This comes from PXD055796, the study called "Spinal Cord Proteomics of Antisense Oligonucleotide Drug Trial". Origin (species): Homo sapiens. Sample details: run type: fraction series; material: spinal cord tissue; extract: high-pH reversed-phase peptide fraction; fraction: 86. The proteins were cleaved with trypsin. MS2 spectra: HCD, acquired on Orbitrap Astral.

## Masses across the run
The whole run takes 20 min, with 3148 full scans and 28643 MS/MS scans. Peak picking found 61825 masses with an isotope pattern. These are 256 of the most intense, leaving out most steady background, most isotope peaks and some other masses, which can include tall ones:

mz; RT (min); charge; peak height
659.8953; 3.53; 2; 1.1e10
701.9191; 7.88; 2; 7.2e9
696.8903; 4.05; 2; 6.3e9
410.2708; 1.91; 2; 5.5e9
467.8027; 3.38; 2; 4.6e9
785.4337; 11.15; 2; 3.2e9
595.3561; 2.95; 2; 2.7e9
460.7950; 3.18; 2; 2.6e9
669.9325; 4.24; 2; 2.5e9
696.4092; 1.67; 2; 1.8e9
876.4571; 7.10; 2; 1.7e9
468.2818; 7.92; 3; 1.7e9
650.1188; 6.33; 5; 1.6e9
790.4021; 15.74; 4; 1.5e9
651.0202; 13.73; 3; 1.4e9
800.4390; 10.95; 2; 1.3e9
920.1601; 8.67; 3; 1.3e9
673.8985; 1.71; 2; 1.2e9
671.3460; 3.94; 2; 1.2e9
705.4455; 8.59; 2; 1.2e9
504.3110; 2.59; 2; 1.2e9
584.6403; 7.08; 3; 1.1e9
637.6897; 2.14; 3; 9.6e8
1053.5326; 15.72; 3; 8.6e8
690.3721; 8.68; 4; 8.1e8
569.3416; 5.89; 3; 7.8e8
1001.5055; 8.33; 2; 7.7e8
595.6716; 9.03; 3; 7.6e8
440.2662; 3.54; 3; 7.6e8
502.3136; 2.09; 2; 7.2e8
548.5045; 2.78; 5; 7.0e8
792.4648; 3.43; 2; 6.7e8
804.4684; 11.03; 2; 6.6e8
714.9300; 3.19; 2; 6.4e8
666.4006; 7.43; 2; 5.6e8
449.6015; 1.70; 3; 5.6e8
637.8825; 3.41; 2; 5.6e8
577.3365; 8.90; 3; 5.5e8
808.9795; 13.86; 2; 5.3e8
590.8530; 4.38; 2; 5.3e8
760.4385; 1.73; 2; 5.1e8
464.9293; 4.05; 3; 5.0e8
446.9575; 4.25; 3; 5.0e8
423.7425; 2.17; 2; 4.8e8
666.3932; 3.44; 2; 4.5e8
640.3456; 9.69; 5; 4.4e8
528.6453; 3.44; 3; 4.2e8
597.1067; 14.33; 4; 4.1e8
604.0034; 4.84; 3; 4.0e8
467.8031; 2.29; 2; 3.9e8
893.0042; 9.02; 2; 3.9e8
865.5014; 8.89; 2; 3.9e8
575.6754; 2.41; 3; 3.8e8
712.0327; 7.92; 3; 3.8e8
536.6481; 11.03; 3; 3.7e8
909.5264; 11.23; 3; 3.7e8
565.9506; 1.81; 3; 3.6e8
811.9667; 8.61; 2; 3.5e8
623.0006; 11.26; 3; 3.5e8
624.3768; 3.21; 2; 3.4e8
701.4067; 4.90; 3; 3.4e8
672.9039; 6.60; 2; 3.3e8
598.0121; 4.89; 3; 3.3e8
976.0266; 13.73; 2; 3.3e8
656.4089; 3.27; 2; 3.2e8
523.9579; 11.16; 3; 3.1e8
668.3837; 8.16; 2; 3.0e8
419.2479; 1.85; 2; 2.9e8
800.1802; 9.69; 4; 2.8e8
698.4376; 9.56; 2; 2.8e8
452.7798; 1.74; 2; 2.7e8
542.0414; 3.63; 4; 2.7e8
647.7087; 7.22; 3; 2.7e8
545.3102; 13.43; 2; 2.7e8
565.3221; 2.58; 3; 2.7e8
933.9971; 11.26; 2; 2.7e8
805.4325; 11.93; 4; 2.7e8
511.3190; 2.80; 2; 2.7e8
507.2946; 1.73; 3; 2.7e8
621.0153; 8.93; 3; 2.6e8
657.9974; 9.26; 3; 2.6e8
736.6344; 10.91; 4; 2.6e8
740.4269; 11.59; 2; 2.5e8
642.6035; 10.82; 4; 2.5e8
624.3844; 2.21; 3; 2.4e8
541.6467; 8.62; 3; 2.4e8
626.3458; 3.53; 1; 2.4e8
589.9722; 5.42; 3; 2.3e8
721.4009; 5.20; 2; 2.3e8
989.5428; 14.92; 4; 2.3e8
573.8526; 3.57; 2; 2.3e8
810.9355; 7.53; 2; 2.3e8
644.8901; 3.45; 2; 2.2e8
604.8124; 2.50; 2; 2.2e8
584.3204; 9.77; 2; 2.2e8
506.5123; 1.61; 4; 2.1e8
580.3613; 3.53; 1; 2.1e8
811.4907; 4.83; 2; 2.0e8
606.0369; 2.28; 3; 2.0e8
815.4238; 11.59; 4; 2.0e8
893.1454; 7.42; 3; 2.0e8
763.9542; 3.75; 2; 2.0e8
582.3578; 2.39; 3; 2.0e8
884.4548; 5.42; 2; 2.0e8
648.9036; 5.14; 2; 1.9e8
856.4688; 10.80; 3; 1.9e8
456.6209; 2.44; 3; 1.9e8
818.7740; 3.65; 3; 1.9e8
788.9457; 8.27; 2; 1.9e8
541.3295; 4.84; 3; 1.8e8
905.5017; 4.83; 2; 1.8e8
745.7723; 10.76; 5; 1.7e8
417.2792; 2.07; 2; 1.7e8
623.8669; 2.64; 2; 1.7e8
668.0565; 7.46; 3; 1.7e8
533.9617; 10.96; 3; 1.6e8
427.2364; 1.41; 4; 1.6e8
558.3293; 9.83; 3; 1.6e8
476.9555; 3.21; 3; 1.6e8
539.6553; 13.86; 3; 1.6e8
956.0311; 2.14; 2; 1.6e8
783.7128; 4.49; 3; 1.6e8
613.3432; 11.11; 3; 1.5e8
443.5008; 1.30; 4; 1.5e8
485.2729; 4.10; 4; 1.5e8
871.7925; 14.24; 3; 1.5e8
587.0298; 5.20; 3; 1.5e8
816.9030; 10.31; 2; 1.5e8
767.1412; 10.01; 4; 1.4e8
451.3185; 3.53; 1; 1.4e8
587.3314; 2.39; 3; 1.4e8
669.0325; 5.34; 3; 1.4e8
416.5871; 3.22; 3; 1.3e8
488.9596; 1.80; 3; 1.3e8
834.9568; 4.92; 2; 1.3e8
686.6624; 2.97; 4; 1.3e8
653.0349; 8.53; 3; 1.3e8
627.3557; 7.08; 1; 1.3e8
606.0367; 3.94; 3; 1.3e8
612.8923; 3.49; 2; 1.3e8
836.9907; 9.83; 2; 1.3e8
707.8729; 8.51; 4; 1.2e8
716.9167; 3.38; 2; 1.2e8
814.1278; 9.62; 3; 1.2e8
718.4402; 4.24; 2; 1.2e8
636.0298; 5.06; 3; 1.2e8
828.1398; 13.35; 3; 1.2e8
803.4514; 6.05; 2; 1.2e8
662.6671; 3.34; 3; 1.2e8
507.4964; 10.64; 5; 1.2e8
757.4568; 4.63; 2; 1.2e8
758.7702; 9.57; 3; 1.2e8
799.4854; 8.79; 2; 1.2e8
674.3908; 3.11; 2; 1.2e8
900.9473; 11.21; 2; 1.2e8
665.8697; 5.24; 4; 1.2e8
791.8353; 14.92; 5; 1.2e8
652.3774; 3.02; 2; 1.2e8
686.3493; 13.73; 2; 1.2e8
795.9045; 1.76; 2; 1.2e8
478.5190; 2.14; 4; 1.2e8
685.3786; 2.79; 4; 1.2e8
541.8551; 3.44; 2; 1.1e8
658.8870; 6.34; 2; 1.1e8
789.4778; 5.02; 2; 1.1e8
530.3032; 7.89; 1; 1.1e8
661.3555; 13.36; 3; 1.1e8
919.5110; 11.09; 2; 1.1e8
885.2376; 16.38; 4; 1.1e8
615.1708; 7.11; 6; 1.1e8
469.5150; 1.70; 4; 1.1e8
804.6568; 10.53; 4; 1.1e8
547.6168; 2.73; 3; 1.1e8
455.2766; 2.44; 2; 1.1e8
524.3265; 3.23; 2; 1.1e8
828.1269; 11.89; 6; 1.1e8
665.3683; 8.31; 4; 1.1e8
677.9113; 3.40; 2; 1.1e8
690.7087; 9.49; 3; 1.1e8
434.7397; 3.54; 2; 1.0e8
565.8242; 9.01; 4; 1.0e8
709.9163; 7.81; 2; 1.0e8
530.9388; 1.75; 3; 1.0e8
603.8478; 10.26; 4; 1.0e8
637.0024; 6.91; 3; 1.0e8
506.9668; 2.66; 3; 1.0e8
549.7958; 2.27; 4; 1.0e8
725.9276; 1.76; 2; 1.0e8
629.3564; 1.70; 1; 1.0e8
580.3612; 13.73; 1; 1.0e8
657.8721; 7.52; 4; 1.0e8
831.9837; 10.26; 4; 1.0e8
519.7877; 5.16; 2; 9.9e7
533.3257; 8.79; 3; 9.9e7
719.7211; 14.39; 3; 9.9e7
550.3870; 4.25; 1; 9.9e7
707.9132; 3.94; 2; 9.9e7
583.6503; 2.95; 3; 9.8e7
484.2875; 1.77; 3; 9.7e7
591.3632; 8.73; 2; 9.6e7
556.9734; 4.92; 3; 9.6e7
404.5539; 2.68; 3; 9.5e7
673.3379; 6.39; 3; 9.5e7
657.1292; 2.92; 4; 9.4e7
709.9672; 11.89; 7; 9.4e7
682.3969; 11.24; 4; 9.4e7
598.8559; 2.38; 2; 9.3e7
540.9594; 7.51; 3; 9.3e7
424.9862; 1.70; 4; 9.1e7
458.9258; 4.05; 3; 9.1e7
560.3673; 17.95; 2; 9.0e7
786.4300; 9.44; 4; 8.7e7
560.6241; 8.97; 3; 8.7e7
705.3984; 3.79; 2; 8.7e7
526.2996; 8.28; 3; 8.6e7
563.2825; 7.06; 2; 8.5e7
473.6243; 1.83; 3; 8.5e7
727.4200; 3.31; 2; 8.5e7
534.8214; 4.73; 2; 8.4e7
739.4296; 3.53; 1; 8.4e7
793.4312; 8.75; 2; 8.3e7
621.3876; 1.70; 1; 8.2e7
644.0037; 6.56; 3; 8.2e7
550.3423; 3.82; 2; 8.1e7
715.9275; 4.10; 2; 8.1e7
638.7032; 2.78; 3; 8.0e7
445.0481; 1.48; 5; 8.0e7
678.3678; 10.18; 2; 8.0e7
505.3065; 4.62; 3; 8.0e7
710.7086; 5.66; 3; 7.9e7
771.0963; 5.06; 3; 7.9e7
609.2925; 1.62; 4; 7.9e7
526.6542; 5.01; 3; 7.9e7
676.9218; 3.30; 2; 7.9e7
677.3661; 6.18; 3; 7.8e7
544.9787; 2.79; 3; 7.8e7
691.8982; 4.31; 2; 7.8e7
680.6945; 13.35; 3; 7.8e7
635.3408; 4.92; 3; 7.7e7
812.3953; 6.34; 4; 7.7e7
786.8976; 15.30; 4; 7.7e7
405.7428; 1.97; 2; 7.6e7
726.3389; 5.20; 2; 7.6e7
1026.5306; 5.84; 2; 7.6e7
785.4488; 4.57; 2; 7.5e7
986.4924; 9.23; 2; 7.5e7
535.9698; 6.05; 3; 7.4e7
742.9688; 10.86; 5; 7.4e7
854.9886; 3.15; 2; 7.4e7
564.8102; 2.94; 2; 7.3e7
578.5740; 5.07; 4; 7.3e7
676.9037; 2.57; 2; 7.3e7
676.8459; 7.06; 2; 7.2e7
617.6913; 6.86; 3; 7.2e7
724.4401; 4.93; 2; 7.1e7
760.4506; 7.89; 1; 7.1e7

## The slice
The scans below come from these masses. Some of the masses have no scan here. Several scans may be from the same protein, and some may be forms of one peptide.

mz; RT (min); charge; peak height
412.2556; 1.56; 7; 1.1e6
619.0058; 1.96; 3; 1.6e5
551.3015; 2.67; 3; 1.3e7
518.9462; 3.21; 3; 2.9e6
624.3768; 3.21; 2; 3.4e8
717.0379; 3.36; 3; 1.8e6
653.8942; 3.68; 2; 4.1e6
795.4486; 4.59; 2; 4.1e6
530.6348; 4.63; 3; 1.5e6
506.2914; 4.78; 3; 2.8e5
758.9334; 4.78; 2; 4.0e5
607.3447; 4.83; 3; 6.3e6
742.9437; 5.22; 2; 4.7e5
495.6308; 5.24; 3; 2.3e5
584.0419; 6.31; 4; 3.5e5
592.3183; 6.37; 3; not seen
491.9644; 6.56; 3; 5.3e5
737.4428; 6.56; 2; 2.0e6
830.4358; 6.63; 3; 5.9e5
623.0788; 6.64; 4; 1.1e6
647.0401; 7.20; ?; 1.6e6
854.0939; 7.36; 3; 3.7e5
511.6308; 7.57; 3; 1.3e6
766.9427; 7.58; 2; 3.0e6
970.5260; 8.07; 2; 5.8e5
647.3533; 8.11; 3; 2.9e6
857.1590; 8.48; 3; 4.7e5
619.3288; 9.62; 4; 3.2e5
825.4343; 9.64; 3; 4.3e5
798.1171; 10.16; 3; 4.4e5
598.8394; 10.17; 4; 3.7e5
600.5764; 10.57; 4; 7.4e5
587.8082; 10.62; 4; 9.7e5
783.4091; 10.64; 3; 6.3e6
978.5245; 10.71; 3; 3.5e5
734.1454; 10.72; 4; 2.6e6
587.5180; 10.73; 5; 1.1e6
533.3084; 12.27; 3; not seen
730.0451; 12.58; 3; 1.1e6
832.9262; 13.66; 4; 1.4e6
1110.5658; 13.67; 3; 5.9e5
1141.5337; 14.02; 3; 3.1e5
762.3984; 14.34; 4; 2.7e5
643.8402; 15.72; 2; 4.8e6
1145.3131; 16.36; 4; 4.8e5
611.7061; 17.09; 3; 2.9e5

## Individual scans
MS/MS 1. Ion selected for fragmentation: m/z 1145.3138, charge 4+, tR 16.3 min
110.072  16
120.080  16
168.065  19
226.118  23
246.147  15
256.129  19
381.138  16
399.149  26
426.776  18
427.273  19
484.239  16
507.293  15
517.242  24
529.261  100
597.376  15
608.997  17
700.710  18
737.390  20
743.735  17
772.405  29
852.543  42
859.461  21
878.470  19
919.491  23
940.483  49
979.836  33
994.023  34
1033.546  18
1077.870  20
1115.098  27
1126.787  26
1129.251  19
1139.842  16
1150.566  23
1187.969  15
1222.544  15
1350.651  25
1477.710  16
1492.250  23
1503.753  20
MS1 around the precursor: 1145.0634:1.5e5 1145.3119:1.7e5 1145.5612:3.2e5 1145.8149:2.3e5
Call: (+304.21)-K(+304.21)DPDERPTFEYIQSFLEDYFTATEPQYQPGENL picked at isotope +2 [60%]
Assignments: 120.08 immonium F, 246.15 y2, 426.78 b2^2, 427.27 b2^2+i, 517.24 internal-PQYQ, 529.26 y5, 700.71 b12^3, 772.41 b14^3, 852.54 b2, 940.48 b18^3, 994.02 b11^2

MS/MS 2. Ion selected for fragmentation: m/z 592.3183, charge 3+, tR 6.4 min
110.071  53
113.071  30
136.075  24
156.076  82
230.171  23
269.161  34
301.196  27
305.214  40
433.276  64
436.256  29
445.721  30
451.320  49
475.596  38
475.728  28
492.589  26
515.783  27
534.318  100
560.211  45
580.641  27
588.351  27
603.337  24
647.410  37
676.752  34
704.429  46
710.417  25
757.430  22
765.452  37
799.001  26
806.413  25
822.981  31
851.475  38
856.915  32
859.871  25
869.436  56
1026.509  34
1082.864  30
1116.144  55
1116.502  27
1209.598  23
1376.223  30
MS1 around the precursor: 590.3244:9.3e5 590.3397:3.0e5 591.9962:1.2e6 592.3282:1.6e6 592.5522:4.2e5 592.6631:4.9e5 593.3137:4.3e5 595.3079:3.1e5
Call: (+304.21)-QTIGNSC(+57.02)GTIGLIH [99%]
Assignments: 110.07 immonium H, 156.08 y1, 269.16 y2, 305.21 tag ion, 433.28 b1, 534.32 b2, 647.41 b3, 704.43 b4, 710.42 y7

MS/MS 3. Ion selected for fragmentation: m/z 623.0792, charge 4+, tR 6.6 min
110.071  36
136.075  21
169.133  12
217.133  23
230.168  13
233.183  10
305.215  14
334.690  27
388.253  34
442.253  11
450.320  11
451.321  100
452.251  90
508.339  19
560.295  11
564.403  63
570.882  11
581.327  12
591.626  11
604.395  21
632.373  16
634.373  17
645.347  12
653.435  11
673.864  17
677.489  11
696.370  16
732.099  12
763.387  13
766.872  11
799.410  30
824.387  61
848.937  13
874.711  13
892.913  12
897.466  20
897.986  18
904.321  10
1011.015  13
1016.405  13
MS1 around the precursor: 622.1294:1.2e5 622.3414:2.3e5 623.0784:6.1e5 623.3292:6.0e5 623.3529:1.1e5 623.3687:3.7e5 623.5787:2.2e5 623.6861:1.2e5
Call: (+304.21)-M(+15.99)PFPVNHGASSEDTLLK(+304.21) with a sodium ion in place of a proton (+21.982 Da); the site is not settled [90%]
Assignments: 110.07 immonium H, 305.22 tag ion, 451.32 y1, 452.25 b1, 564.40 y2, 632.37 b3-CH4SO, 645.35 y9^2, 673.86 y10^2, 677.49 y3, 696.37 b3, 799.41 y12^2, 848.94 y13^2, 897.47 y14^2, 1011.02 y16-NH3^2

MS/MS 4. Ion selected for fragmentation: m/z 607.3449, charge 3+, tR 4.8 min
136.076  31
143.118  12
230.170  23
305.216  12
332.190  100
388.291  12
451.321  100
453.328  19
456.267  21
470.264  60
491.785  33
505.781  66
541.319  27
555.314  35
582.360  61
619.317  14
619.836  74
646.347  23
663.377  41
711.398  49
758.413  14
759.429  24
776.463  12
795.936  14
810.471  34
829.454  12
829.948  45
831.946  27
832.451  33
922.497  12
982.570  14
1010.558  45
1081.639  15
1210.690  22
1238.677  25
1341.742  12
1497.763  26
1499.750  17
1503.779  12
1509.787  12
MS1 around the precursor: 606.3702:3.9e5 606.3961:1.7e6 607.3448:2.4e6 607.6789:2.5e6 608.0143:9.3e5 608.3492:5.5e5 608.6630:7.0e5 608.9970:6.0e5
Call: (+304.21)-RSDLYAVEMK(+304.21) [99%]
Assignments: 136.08 immonium Y, 305.22 tag ion, 332.19 b3^2, 451.32 y1, 470.26 b5^2, 505.78 b6^2, 555.31 b7^2, 582.36 y2, 619.84 b8^2, 646.35 b3-NH3, 663.38 b3, 711.40 y3, 759.43 b4-NH3, 776.46 b4, 810.47 y4, 922.50 b5-NH3, 1010.56 b6, 1238.68 b8

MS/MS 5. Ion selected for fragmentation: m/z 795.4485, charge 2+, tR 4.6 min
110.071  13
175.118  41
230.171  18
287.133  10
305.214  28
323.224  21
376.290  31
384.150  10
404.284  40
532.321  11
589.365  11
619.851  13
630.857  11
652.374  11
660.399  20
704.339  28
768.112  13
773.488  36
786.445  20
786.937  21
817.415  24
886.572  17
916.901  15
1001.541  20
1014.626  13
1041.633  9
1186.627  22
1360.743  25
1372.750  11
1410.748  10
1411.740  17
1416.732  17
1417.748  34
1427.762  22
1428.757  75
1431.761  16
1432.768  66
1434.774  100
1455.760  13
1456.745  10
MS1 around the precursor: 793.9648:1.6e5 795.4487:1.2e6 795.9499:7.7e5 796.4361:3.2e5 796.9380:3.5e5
Call: (+304.21)-VGQALLQGNTER [99%]
Assignments: 175.12 y1, 287.13 y2-NH3, 305.21 tag ion, 376.29 a1, 404.28 b1, 589.37 b3, 660.40 b4, 704.34 y6, 773.49 b5, 786.45 prec-H2O^2, 786.94 prec-NH3^2, 817.42 y7, 886.57 b6, 1001.54 y9, 1014.63 b7, 1186.63 y11

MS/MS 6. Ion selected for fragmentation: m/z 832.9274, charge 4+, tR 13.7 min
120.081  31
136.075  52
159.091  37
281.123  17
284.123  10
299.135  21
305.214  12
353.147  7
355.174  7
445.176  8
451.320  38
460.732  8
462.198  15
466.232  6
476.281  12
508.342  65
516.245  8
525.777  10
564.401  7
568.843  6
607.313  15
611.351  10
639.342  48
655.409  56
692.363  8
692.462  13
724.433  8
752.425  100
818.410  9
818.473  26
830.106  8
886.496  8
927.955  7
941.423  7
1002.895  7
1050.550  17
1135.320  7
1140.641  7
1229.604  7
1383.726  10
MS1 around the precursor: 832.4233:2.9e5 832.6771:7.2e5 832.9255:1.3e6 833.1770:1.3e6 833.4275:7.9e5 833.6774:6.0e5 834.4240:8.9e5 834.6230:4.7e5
Call: (+304.21)-NGYIPSNYVAPADSIQAEEWYFGK(+304.21) picked at isotope +1 [90%]
Assignments: 120.08 immonium F, 136.08 immonium Y, 159.09 immonium W, 281.12 internal-PSN-H2O, 284.12 internal-PAD, 299.14 internal-PSN, 305.21 tag ion, 451.32 y1, 462.20 internal-PSNY, 476.28 b2, 508.34 y2, 611.35 a3, 639.34 b3, 655.41 y3, 724.43 a4, 752.43 b4, 818.47 y4, 1050.55 b7, 1383.73 b10

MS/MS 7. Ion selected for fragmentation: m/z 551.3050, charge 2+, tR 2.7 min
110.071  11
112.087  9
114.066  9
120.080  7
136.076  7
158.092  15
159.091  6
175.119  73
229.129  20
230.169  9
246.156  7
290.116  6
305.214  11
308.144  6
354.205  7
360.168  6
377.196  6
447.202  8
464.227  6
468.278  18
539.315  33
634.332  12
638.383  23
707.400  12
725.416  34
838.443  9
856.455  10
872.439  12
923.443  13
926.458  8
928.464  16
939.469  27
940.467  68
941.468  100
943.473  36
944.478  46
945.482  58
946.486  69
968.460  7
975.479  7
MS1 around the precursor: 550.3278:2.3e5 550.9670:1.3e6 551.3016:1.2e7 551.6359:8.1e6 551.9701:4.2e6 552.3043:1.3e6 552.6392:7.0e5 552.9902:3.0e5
Call: (+304.21)-YAVSMAR [99%]
Assignments: 112.09 immonium R-NH3, 136.08 immonium Y, 158.09 y1-NH3, 175.12 y1, 229.13 y2-NH3, 246.16 y2, 290.12 internal-SMA, 305.21 tag ion, 360.17 y3-NH3, 377.20 y3, 447.20 y4-NH3, 464.23 y4, 468.28 b1, 539.32 b2, 634.33 y6, 638.38 b3, 707.40 b4-H2O, 725.42 b4, 838.44 b5-H2O, 856.46 b5

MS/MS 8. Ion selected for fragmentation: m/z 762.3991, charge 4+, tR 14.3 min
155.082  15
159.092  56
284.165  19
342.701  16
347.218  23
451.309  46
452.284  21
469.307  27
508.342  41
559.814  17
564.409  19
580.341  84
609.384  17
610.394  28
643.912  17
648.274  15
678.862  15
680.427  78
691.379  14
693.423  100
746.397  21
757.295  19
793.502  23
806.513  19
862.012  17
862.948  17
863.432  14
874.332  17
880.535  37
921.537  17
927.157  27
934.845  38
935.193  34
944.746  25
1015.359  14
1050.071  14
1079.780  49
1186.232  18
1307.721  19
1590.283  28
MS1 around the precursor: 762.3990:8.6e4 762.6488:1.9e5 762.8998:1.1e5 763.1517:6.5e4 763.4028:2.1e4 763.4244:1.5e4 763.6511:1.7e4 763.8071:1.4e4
Call: (+304.21)-FQIIN(+0.98)NTEGDWWEARSIATGK(+304.21) picked at isotope +1 [85%]
Assignments: 159.09 immonium W, 452.28 b1, 508.34 y2, 580.34 b2, 609.38 y3, 680.43 y4, 693.42 b3, 793.50 y5, 806.51 b4, 880.54 y6, 921.54 b5

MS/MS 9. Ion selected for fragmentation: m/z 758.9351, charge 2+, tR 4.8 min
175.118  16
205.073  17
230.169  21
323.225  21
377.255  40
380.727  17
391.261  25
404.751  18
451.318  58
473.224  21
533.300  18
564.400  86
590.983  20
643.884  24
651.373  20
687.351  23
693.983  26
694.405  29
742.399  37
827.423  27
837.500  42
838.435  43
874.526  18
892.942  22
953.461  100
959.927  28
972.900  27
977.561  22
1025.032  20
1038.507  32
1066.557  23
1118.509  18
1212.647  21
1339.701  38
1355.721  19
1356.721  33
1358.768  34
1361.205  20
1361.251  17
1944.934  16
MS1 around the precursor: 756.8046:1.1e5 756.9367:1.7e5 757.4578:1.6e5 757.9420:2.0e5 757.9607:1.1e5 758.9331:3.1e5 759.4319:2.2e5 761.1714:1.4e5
Call: (+304.21)-NNFSADIK(+304.21) [98%]
Assignments: 391.26 a1, 451.32 y1, 533.30 b2, 564.40 y2, 837.50 y5, 838.44 b5, 953.46 b6, 1066.56 b7

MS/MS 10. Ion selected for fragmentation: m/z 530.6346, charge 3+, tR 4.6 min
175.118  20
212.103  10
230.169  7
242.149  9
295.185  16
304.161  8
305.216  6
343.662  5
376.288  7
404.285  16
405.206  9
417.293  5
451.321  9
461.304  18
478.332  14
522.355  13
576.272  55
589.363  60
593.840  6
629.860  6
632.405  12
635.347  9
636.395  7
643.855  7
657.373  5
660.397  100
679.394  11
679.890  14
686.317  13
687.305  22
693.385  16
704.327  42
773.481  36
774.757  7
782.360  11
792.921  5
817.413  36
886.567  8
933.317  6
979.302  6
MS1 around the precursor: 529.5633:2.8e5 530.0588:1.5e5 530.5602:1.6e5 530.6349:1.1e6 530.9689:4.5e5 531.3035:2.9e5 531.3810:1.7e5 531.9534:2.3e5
The same neutral mass as scan 5, at another charge and at about the same time. Shared peaks include that scan's b1, b3, b4, b5, b6, y1, y6 and y7.
Call: (+304.21)-VGQALLQGNTER [99%]
Assignments: 175.12 y1, 242.15 internal-LQ, 304.16 y2, 305.22 tag ion, 343.66 y6-H2O^2, 376.29 a1, 404.29 b1, 405.21 y3, 461.30 b2, 576.27 y5, 589.36 b3, 632.41 a4, 660.40 b4, 686.32 y6-H2O, 687.31 y6-NH3, 704.33 y6, 773.48 b5, 817.41 y7, 886.57 b6

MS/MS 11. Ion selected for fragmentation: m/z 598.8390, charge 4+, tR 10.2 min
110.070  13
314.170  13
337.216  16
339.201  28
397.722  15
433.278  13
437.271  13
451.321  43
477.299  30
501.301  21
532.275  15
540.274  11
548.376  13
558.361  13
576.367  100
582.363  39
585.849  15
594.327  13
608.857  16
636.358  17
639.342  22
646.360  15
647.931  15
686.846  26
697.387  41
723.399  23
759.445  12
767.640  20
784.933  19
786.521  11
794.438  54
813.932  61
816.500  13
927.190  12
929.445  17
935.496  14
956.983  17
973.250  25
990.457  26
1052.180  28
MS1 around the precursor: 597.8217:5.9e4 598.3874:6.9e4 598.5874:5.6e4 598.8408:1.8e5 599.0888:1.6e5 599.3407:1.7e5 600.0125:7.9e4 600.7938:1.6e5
Call: (+304.21)-ATVPLQSNVIEAAPDMK(+304.21) [90%]
Assignments: 314.17 internal-IEA, 339.20 internal-PLQ, 397.72 y4^2, 451.32 y1, 477.30 b2, 540.27 internal-PLQSN, 548.38 a3, 558.36 b3-H2O, 576.37 b3, 582.36 y2, 639.34 internal-PLQSNV, 697.39 y3, 794.44 y4

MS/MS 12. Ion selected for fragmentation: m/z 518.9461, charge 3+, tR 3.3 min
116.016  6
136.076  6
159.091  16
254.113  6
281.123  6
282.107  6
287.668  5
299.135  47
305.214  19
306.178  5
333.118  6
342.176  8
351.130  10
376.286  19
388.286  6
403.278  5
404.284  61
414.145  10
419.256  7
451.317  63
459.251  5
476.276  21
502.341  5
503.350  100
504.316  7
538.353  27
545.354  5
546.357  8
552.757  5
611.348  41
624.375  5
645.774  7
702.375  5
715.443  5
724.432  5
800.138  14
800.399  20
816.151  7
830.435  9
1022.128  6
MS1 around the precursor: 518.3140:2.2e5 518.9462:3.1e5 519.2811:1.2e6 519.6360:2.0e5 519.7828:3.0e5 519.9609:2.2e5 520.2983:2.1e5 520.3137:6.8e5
Call: (+304.21)-VVPDS(-18.01)C(+57.02)C(+57.02)K(+304.21) [45%]; (+304.21)-VVPD(-18.01)SC(+57.02)C(+57.02)K(+304.21) [45%]
Assignments under the best match: 282.11 internal-PDS(-18.01), 305.21 tag ion, 306.18 y2^2, 376.29 a1, 404.28 b1, 451.32 y1, 503.35 b2, 611.35 y2

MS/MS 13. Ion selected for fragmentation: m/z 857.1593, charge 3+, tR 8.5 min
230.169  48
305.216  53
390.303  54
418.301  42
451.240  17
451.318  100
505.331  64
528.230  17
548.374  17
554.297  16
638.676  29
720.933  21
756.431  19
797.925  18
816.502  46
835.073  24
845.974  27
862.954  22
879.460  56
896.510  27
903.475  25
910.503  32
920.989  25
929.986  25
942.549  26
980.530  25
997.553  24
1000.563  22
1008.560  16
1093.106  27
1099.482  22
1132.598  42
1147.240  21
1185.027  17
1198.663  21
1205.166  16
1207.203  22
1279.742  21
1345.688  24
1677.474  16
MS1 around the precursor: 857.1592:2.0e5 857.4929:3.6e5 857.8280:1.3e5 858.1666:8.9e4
Call: (+304.21)-ISAPTPEEK(+304.21)EEWIK(+304.21) [99%]
Assignments: 305.22 tag ion, 390.30 a1, 418.30 b1, 451.32 y1, 505.33 b2, 548.37 a3, 720.93 y6^2, 845.97 b10^2, 910.50 b11^2, 997.55 y11^2, 1000.56 b7, 1008.56 y5

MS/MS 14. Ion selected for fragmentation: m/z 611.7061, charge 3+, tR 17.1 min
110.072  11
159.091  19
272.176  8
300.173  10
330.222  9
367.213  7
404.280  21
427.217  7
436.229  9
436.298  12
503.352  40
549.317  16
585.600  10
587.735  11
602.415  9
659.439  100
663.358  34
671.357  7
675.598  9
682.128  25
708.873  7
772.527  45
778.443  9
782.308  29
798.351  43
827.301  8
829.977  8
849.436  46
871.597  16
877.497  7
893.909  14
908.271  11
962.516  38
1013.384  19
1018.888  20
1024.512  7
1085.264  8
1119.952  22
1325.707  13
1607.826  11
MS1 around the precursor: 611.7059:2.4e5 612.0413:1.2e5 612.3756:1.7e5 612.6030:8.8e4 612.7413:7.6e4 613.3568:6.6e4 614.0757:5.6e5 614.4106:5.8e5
Call: (+304.21)-VVVGIVLWNIFNR [99%]
Assignments: 159.09 immonium W, 272.18 internal-LW-CO, 300.17 internal-LW, 404.28 b1, 436.23 y3, 503.35 b2, 549.32 y4, 602.42 b3, 659.44 b4, 663.36 y5, 772.53 b5, 849.44 y6, 871.60 b6, 962.52 y7

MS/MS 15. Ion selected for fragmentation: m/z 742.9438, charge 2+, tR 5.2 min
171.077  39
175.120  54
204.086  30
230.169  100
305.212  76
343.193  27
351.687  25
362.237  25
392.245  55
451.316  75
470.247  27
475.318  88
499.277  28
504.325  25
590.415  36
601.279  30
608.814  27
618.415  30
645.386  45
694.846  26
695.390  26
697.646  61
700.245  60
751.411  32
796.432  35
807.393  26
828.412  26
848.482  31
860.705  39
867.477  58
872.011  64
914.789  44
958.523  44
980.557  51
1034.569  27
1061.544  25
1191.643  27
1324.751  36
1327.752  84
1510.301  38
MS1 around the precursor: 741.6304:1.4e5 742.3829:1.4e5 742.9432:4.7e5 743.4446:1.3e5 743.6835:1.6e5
Call: (+304.21)-SLLATEDK(+304.21) [99%]
Assignments: 305.21 tag ion, 392.25 b1, 451.32 y1, 590.42 a3, 618.42 b3, 695.39 y3, 796.43 y4, 867.48 y5, 980.56 y6, 1034.57 b7

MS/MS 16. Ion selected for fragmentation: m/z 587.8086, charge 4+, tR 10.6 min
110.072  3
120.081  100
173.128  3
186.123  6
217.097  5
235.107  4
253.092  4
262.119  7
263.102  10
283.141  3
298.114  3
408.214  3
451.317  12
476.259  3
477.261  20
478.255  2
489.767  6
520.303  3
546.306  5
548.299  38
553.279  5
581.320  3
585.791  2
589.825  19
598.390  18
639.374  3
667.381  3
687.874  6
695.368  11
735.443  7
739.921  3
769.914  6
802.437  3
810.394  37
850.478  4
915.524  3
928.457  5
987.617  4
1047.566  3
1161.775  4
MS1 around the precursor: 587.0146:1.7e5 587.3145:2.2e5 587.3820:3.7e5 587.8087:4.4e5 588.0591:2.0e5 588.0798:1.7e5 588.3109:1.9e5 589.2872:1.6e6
Call: (+304.21)-GDAFDFNVSLQDHFK(+304.21) [99%]
Assignments: 110.07 immonium H, 120.08 immonium F, 235.11 internal-FD-CO, 253.09 internal-DH, 262.12 internal-FN, 263.10 internal-FD, 451.32 y1, 477.26 b2, 489.77 y5^2, 520.30 a3, 546.31 y6^2, 548.30 b3, 581.32 y7-NH3^2, 589.83 y7^2, 598.39 y2, 687.87 y9-NH3^2, 695.37 b4, 735.44 y3, 769.91 y10^2, 810.39 b5, 850.48 y4

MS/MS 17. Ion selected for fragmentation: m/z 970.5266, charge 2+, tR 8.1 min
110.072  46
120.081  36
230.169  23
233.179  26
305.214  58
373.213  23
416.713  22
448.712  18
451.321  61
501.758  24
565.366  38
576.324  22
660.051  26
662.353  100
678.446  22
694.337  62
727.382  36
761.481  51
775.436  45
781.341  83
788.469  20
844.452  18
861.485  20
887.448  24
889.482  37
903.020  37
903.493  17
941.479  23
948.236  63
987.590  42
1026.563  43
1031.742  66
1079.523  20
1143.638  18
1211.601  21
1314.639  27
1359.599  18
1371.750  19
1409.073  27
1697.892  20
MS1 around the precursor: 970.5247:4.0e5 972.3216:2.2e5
Call: (+304.21)-PMEINPEM(+15.99)LNK(+304.21) [90%]; (+304.21)-PMEINP(+15.99)EMLNK(+304.21) [5%]
Assignments under the best match: 305.21 tag ion, 451.32 y1, 565.37 y2, 662.35 b3, 678.45 y3, 761.48 y4-CH4SO, 775.44 b4, 861.49 a5, 889.48 b5

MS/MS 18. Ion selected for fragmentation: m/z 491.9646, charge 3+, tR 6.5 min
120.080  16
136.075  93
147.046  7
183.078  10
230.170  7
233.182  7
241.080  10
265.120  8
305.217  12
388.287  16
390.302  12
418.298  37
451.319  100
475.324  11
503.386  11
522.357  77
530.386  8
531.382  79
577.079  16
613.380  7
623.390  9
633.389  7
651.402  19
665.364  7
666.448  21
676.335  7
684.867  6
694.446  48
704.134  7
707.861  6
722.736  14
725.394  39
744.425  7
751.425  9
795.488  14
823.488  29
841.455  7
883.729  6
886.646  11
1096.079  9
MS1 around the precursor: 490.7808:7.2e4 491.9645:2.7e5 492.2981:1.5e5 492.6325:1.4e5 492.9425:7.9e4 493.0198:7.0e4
Call: (+304.21)-LLYEEAK(+304.21) [99%]
Assignments: 136.08 immonium Y, 305.22 tag ion, 390.30 a1, 418.30 b1, 451.32 y1, 503.39 a2, 522.36 y2, 531.38 b2, 633.39 y3-H2O, 651.40 y3, 666.45 a3, 694.45 b3, 795.49 a4, 823.49 b4

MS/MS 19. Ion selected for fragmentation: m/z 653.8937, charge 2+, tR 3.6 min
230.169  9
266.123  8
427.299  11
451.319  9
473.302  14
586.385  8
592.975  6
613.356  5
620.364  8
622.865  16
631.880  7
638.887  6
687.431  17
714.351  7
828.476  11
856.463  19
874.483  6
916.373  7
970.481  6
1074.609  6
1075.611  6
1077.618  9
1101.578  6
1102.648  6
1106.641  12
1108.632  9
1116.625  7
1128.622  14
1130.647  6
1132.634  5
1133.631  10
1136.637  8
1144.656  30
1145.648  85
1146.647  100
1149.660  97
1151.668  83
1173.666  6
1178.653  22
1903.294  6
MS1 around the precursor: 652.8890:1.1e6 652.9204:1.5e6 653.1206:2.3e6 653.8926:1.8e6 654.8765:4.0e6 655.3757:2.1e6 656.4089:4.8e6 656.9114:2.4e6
Call: not identified

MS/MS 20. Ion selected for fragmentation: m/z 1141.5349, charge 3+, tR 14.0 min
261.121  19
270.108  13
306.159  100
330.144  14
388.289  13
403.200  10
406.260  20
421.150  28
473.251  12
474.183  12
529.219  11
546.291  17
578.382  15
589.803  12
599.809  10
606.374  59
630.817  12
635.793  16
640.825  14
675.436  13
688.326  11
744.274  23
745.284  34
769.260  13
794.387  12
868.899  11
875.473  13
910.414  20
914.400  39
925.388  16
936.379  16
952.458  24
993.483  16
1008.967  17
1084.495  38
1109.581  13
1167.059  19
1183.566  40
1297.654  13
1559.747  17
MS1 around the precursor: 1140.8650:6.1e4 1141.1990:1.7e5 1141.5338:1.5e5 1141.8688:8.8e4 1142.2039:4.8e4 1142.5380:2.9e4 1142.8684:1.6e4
Call: (+304.21)-TLSPGDSFSTFDTPYC(+57.02)RVGLGIC(+57.02)YDMR picked at isotope +3 [90%]
Assignments: 261.12 internal-PY, 270.11 internal-PGD, 306.16 y2, 406.26 b1, 421.15 internal-PYC(+57.02), 578.38 a3, 606.37 b3, 744.27 y5, 745.28 y5+i, 875.47 b6, 1084.50 y9, 1109.58 b8, 1183.57 y10, 1297.65 b10, 1559.75 b12

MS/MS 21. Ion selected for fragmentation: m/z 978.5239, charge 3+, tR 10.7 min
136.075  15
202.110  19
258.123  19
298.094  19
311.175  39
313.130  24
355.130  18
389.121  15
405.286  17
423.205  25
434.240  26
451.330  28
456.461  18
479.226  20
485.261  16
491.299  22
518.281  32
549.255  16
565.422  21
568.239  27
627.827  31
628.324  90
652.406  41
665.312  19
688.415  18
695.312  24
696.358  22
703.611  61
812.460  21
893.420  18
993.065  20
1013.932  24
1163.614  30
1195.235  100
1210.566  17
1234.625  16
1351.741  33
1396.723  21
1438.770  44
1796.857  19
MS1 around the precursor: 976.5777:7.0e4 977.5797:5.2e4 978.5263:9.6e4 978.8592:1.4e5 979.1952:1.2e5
Call: (+304.21)-FVHSENQHLVSPEALDFLDK(+304.21) [60%]
Assignments: 688.42 b3, 1351.74 y9, 1396.72 b9, 1438.77 y10

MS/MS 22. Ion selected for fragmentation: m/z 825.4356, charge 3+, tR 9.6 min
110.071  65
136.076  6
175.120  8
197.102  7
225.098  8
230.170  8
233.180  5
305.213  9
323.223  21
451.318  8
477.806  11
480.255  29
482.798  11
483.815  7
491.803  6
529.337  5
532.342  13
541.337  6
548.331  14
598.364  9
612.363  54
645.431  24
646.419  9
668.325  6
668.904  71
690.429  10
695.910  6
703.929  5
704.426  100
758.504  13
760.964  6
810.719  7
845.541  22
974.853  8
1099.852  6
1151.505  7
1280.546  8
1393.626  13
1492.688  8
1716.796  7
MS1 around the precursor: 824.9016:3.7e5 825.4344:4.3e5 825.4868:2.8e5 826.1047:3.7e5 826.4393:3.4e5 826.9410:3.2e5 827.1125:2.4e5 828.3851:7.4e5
Call: (+304.21)-AVGLISHVLEQNQEGDAAYR [99%]
Assignments: 110.07 immonium H, 136.08 immonium Y, 175.12 y1, 305.21 tag ion, 480.26 y4, 482.80 b7-H2O^2, 491.80 b7^2, 532.34 b3, 541.34 b8^2, 645.43 b4, 758.50 b5, 845.54 b6, 1151.51 y10, 1280.55 y11, 1393.63 y12, 1492.69 y13, 1716.80 y15

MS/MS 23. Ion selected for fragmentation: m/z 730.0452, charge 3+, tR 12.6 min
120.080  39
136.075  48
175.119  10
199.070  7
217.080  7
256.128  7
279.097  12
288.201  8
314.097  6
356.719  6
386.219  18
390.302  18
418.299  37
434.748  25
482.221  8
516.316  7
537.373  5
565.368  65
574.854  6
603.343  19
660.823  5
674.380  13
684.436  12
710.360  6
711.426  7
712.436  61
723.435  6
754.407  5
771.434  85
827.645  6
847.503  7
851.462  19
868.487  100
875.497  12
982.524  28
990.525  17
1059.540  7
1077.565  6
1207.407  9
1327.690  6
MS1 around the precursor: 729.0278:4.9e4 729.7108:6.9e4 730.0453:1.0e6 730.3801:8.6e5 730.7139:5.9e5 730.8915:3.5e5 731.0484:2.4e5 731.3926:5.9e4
Call: (+304.21)-IFFYDSENPPASEVLR [99%]
Assignments: 120.08 immonium F, 136.08 immonium Y, 175.12 y1, 199.07 internal-SE-H2O, 217.08 internal-SE, 256.13 internal-PAS, 279.10 internal-YD, 288.20 y2, 386.22 y7^2, 390.30 a1, 418.30 b1, 434.75 y8^2, 482.22 internal-PPASE, 516.32 y4, 537.37 a2, 565.37 b2, 603.34 y5, 674.38 y6, 684.44 a3, 712.44 b3, 754.41 y7-NH3, 771.43 y7, 847.50 a4, 851.46 y8-NH3, 868.49 y8, 875.50 b4, 982.52 y9, 990.53 b5, 1059.54 b6-H2O, 1077.57 b6

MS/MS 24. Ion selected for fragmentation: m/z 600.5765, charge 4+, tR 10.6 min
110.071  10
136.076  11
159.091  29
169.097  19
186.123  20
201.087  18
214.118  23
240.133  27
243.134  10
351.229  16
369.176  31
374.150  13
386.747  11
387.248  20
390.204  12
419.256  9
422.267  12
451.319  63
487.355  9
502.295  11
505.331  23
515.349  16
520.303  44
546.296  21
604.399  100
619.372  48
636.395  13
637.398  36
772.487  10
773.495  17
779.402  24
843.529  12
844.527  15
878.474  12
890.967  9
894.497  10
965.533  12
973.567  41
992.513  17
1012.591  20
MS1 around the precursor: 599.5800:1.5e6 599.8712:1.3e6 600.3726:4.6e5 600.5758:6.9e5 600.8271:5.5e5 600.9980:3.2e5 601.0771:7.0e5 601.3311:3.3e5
Call: (+304.21)-NTVC(+57.02)VNVELTAEQWK(+304.21) [99%]
Assignments: 159.09 immonium W, 374.15 internal-C(+57.02)VN, 419.26 b1, 451.32 y1, 502.30 b2-H2O, 520.30 b2, 619.37 b3, 637.40 y2, 779.40 b4, 878.47 b5, 890.97 y12^2, 894.50 y4, 965.53 y5, 992.51 b6

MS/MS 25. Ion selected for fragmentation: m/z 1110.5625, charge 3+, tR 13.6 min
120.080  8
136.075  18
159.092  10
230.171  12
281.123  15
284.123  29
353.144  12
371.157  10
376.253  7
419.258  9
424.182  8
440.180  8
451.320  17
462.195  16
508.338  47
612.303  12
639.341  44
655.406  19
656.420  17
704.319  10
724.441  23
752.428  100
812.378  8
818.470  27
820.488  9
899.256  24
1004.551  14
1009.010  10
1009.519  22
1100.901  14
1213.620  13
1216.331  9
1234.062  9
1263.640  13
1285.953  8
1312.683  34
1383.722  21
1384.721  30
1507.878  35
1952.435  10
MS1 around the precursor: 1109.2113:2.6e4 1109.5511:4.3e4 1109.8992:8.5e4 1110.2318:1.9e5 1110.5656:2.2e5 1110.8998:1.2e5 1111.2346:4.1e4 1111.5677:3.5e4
Call: (+304.21)-NGYIPSNYVAPADSIQAEEWYFGK(+304.21) picked at isotope +2 [80%]; (+304.21)-NGYIPSNYVAPADSIQ(+0.98)AEEWYFGK(+304.21) picked at isotope +1 [10%]
Assignments under the best match: 120.08 immonium F, 136.08 immonium Y, 159.09 immonium W, 284.12 internal-PAD, 371.16 internal-PADS, 419.26 b1, 451.32 y1, 462.20 internal-PSNY, 508.34 y2, 639.34 b3, 655.41 y3, 752.43 b4, 818.47 y4, 1004.55 y5, 1213.62 b8, 1312.68 b9, 1383.72 b10, 1384.72 b10+i

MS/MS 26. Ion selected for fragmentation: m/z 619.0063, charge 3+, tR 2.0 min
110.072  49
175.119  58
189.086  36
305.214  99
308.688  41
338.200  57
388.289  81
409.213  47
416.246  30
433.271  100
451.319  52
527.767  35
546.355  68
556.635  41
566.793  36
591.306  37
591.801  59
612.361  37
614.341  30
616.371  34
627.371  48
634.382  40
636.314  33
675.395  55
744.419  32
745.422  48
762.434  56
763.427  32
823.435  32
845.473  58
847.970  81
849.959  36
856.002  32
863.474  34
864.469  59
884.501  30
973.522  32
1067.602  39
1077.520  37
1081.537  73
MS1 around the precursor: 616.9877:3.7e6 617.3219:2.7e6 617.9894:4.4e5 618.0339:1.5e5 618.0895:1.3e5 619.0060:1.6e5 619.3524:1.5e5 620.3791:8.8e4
Call: (+304.21)-QLESTQTES(-18.01)NK(+304.21) [90%]
Assignments: 305.21 tag ion, 308.69 y3-H2O^2, 433.27 b1, 451.32 y1, 546.36 b2, 616.37 y3-H2O, 634.38 y3, 675.40 b3, 744.42 b4-H2O, 745.42 y4-H2O, 762.43 b4, 763.43 y4, 845.47 b5-H2O, 863.47 b5, 864.47 y5, 973.52 b6-H2O

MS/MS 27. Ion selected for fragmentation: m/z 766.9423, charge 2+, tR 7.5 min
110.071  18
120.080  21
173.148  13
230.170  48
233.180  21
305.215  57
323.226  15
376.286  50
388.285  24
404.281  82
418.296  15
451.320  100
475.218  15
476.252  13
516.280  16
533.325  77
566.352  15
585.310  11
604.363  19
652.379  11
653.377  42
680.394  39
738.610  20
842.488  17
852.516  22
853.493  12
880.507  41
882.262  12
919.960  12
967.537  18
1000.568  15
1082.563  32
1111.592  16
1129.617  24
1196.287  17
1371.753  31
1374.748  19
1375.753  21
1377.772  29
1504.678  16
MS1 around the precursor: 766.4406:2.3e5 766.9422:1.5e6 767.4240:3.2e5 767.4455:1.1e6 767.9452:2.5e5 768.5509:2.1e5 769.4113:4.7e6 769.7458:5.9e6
Call: (+304.21)-VEFSISDK(+304.21) [99%]
Assignments: 120.08 immonium F, 305.22 tag ion, 376.29 a1, 404.28 b1, 451.32 y1, 533.33 b2, 566.35 y2, 653.38 y3, 680.39 b3, 852.52 a5, 853.49 y5, 880.51 b5, 967.54 b6, 1000.57 y6, 1082.56 b7, 1111.59 y7-H2O, 1129.62 y7

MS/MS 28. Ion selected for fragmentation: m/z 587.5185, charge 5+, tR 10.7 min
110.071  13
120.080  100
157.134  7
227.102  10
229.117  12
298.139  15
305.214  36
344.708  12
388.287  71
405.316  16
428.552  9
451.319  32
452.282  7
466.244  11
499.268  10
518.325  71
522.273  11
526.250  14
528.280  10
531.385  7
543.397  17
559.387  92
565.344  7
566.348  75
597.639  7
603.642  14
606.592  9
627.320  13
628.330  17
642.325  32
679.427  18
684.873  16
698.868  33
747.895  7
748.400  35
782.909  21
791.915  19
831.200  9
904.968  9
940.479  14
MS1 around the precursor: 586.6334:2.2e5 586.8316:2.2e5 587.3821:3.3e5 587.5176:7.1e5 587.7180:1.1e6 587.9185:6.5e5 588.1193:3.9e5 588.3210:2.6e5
Call: (+304.21)-FVHSENQHLVSPEALDFLDK(+304.21) [99%]
Assignments: 110.07 immonium H, 120.08 immonium F, 227.10 internal-PE, 229.12 internal-LD, 298.14 internal-PEA, 305.21 tag ion, 344.71 b3^2, 428.55 b8^3, 451.32 y1, 452.28 b1, 466.24 b9^3, 499.27 b10^3, 526.25 internal-PEALD, 528.28 b11^3, 566.35 y2, 603.64 b13^3, 627.32 b14^3, 642.33 b8^2, 679.43 y3, 698.87 b9^2, 748.40 b10^2, 782.91 b11-H2O^2, 791.92 b11^2, 904.97 b13^2, 940.48 b14^2

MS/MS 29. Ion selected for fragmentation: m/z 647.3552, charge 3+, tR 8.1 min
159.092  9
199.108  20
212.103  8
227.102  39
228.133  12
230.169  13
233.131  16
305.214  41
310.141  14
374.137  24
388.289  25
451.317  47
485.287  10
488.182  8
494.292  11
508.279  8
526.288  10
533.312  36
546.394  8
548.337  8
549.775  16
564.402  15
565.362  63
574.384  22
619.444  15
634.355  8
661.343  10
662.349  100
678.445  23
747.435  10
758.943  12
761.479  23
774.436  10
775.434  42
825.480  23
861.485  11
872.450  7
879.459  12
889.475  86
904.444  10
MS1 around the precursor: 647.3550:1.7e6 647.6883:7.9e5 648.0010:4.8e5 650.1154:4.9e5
Same neutral mass as scan 17, at another charge and at about the same time. Shared peaks include that scan's b3, b4, b5, y1, y2 and y3.
Call: (+304.21)-PMEINPEM(+15.99)LNK(+304.21) [98%]
Assignments: 199.11 internal-PE-CO, 212.10 internal-NP, 227.10 internal-PE, 228.13 internal-IN, 305.21 tag ion, 374.14 internal-PEM(+15.99), 451.32 y1, 488.18 internal-NPEM(+15.99), 494.29 y6-CH4SO^2, 526.29 y6^2, 548.34 y2-NH3, 565.36 y2, 634.36 a3, 662.35 b3, 678.45 y3, 747.44 a4, 761.48 y4-CH4SO, 775.43 b4, 825.48 y4, 861.49 a5, 872.45 b5-NH3, 889.48 b5

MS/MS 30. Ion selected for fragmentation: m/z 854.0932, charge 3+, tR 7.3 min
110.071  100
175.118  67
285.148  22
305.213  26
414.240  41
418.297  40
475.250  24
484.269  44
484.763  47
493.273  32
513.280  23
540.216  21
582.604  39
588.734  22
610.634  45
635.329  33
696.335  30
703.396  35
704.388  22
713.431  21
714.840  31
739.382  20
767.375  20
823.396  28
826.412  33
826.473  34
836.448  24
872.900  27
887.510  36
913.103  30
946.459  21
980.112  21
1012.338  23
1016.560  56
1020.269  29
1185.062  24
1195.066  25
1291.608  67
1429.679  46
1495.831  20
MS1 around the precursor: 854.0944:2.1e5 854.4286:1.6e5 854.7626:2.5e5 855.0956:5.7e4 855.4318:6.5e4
Call: (+304.21)-IGTHNGTFHC(+57.02)DEALAC(+57.02)ALLR [99%]
Assignments: 110.07 immonium H, 175.12 y1, 305.21 tag ion, 414.24 b5^2, 418.30 b1, 484.27 b7-H2O^2, 484.76 b7-NH3^2, 493.27 b7^2, 635.33 b9^2, 703.40 y6, 713.43 b4, 714.84 y12^2, 872.90 b13^2, 887.51 y8, 1016.56 y9, 1185.06 b19-NH3^2, 1291.61 y11, 1429.68 b10

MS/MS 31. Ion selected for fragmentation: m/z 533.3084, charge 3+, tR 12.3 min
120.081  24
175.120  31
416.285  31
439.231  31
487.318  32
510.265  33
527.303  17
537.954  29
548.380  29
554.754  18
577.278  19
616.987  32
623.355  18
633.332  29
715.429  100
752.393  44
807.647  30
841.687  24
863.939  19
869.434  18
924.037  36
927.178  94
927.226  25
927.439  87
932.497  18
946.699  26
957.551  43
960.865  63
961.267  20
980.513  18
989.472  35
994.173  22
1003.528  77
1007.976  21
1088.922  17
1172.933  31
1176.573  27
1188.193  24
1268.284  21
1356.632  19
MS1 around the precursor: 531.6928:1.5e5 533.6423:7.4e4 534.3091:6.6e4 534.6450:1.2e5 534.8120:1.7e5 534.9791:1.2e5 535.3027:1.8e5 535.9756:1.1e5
Call: (+304.21)-LSLDIEIATYR [99%]
Assignments: 175.12 y1, 439.23 y3, 487.32 b2-H2O, 510.27 y4, 527.30 prec-H2O^3, 623.36 y5, 715.43 b4-H2O, 752.39 y6, 957.55 b6-H2O, 980.51 y8

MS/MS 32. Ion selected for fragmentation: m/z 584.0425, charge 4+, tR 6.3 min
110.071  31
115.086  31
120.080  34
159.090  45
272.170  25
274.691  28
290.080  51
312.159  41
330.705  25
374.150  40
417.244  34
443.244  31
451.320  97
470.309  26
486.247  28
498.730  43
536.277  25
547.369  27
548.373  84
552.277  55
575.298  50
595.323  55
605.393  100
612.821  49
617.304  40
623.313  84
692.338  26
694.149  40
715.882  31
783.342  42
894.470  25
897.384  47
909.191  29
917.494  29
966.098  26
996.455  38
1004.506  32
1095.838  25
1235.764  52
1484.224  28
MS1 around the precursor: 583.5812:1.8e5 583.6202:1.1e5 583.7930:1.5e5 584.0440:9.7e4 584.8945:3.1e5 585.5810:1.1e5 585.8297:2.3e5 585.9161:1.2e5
Call: (+304.21)-C(+57.02)SAC(+57.02)NVWRVC(+57.02)EGPK(+304.21) picked at isotope +2 [90%]
Assignments: 159.09 immonium W, 274.69 y2^2, 290.08 internal-C(+57.02)E, 374.15 internal-C(+57.02)NV, 451.32 y1, 548.37 y2, 552.28 b2, 595.32 a3, 605.39 y3, 623.31 b3, 783.34 b4, 894.47 y5, 897.38 b5, 996.46 b6

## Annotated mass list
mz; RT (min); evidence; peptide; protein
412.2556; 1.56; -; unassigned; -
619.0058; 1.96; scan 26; (+304.21)-QLESTQTES(-18.01)NK(+304.21); KIF5B
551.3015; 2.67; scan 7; (+304.21)-YAVSMAR; PLS3
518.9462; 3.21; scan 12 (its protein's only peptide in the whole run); (+304.21)-VVPDS(-18.01)C(+57.02)C(+57.02)K(+304.21) (site uncertain); CD151 (rests on one peptide)
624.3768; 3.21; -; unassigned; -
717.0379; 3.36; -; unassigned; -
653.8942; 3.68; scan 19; unassigned; -
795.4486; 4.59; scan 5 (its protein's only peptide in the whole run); (+304.21)-VGQALLQGNTER; PTPN11 (rests on one peptide)
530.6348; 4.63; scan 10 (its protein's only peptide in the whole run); (+304.21)-VGQALLQGNTER; PTPN11 (rests on one peptide)
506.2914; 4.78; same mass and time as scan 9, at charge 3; (+304.21)-NNFSADIK(+304.21); PLS3
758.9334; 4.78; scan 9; (+304.21)-NNFSADIK(+304.21); PLS3
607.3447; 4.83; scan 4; (+304.21)-RSDLYAVEMK(+304.21); NIT2
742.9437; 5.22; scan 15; (+304.21)-SLLATEDK(+304.21); PARP1
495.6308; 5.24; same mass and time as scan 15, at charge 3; (+304.21)-SLLATEDK(+304.21); PARP1
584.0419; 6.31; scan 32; (+304.21)-C(+57.02)SAC(+57.02)NVWRVC(+57.02)EGPK(+304.21) picked at isotope +2; CSDE1
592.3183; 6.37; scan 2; (+304.21)-QTIGNSC(+57.02)GTIGLIH; UCHL1
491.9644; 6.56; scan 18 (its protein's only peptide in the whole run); (+304.21)-LLYEEAK(+304.21); FRMD8P1 (or a close relative) (rests on one peptide)
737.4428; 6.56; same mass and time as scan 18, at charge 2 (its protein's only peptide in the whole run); (+304.21)-LLYEEAK(+304.21); FRMD8P1 (or a close relative) (rests on one peptide)
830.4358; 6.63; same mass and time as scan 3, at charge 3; (+304.21)-M(+15.99)PFPVNHGASSEDTLLK(+304.21), carrying a sodium ion in place of a proton (+21.982 Da) at an undetermined site; UCHL1
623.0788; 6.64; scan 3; (+304.21)-M(+15.99)PFPVNHGASSEDTLLK(+304.21) plus a sodium ion in place of a proton (+21.982 Da), site not determined; UCHL1
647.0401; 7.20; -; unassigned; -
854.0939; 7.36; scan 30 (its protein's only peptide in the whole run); (+304.21)-IGTHNGTFHC(+57.02)DEALAC(+57.02)ALLR; MYG1 (rests on one peptide)
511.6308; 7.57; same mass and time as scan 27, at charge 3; (+304.21)-VEFSISDK(+304.21); CSDE1
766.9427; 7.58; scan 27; (+304.21)-VEFSISDK(+304.21); CSDE1
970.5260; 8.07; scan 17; (+304.21)-PMEINPEM(+15.99)LNK(+304.21) (site uncertain); UCHL1
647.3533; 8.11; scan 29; (+304.21)-PMEINPEM(+15.99)LNK(+304.21); UCHL1
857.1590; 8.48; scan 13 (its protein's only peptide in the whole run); (+304.21)-ISAPTPEEK(+304.21)EEWIK(+304.21); CYTH1 (rests on one peptide)
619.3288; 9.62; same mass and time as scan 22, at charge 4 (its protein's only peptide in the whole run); (+304.21)-AVGLISHVLEQNQEGDAAYR; AUH (rests on one peptide)
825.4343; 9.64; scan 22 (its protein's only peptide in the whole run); (+304.21)-AVGLISHVLEQNQEGDAAYR; AUH (rests on one peptide)
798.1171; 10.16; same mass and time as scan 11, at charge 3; (+304.21)-ATVPLQSNVIEAAPDMK(+304.21); DNAJC13
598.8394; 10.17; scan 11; (+304.21)-ATVPLQSNVIEAAPDMK(+304.21); DNAJC13
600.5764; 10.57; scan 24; (+304.21)-NTVC(+57.02)VNVELTAEQWK(+304.21); KIF5B
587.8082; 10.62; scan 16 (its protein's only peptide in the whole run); (+304.21)-GDAFDFNVSLQDHFK(+304.21); NECAP1 (rests on one peptide)
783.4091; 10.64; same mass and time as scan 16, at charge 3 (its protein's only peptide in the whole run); (+304.21)-GDAFDFNVSLQDHFK(+304.21); NECAP1 (rests on one peptide)
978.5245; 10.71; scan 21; (+304.21)-FVHSENQHLVSPEALDFLDK(+304.21) (uncertain); CSNK2A1 (or a close relative), if the peptide is right
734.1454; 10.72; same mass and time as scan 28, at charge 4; (+304.21)-FVHSENQHLVSPEALDFLDK(+304.21); CSNK2A1 (or a close relative)
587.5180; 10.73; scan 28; (+304.21)-FVHSENQHLVSPEALDFLDK(+304.21); CSNK2A1 (or a close relative)
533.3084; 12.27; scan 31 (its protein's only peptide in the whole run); (+304.21)-LSLDIEIATYR; KRT73 (or a close relative), a contaminant (rests on one peptide)
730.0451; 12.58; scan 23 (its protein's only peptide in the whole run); (+304.21)-IFFYDSENPPASEVLR; PON1 (rests on one peptide)
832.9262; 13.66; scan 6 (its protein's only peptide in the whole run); (+304.21)-NGYIPSNYVAPADSIQAEEWYFGK(+304.21) picked at isotope +1; YES1 (rests on one peptide)
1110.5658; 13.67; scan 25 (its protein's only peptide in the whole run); (+304.21)-NGYIPSNYVAPADSIQAEEWYFGK(+304.21) picked at isotope +2 (uncertain); YES1 (rests on one peptide)
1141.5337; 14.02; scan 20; (+304.21)-TLSPGDSFSTFDTPYC(+57.02)RVGLGIC(+57.02)YDMR picked at isotope +3; NIT2
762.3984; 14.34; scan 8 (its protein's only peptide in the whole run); (+304.21)-FQIIN(+0.98)NTEGDWWEARSIATGK(+304.21) picked at isotope +1; YES1 (rests on one peptide)
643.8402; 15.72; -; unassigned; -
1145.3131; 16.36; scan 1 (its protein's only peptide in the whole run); (+304.21)-K(+304.21)DPDERPTFEYIQSFLEDYFTATEPQYQPGENL picked at isotope +2 (uncertain); YES1, if the peptide is right (rests on one peptide)
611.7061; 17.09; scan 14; (+304.21)-VVVGIVLWNIFNR; AIFM1

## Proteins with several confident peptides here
- Scans 2, 3, 17 and 29: 3 peptides of Ubiquitin carboxyl-terminal hydrolase isozyme L1 (UCHL1, P09936). These scans cover residues 5-15, 84-97 and 179-195 of its 223 residues.
- Scans 4 and 20: 2 peptides of Omega-amidase NIT2 (NIT2, Q9NQR4). These scans cover residues 131-157 and 265-274 of its 276 residues.
- Scans 6, 8 and 25: 2 peptides of Tyrosine-protein kinase Yes (YES1, P07947). These scans cover residues 118-162 of its 543 residues. Scan 1 may belong here too.
- Scans 7 and 9: 2 peptides of Plastin-3 (PLS3, P13797). These scans cover residues 290-297 and 588-594 of its 630 residues.
- Scans 24 and 26: 2 peptides of Kinesin-1 heavy chain (KIF5B, P33176). These scans cover residues 327-341 and 610-620 of its 963 residues.
- Scans 27 and 32: 2 peptides of Cold shock domain-containing protein E1 (CSDE1, O75534). These scans cover residues 489-496 and 730-743 of its 798 residues.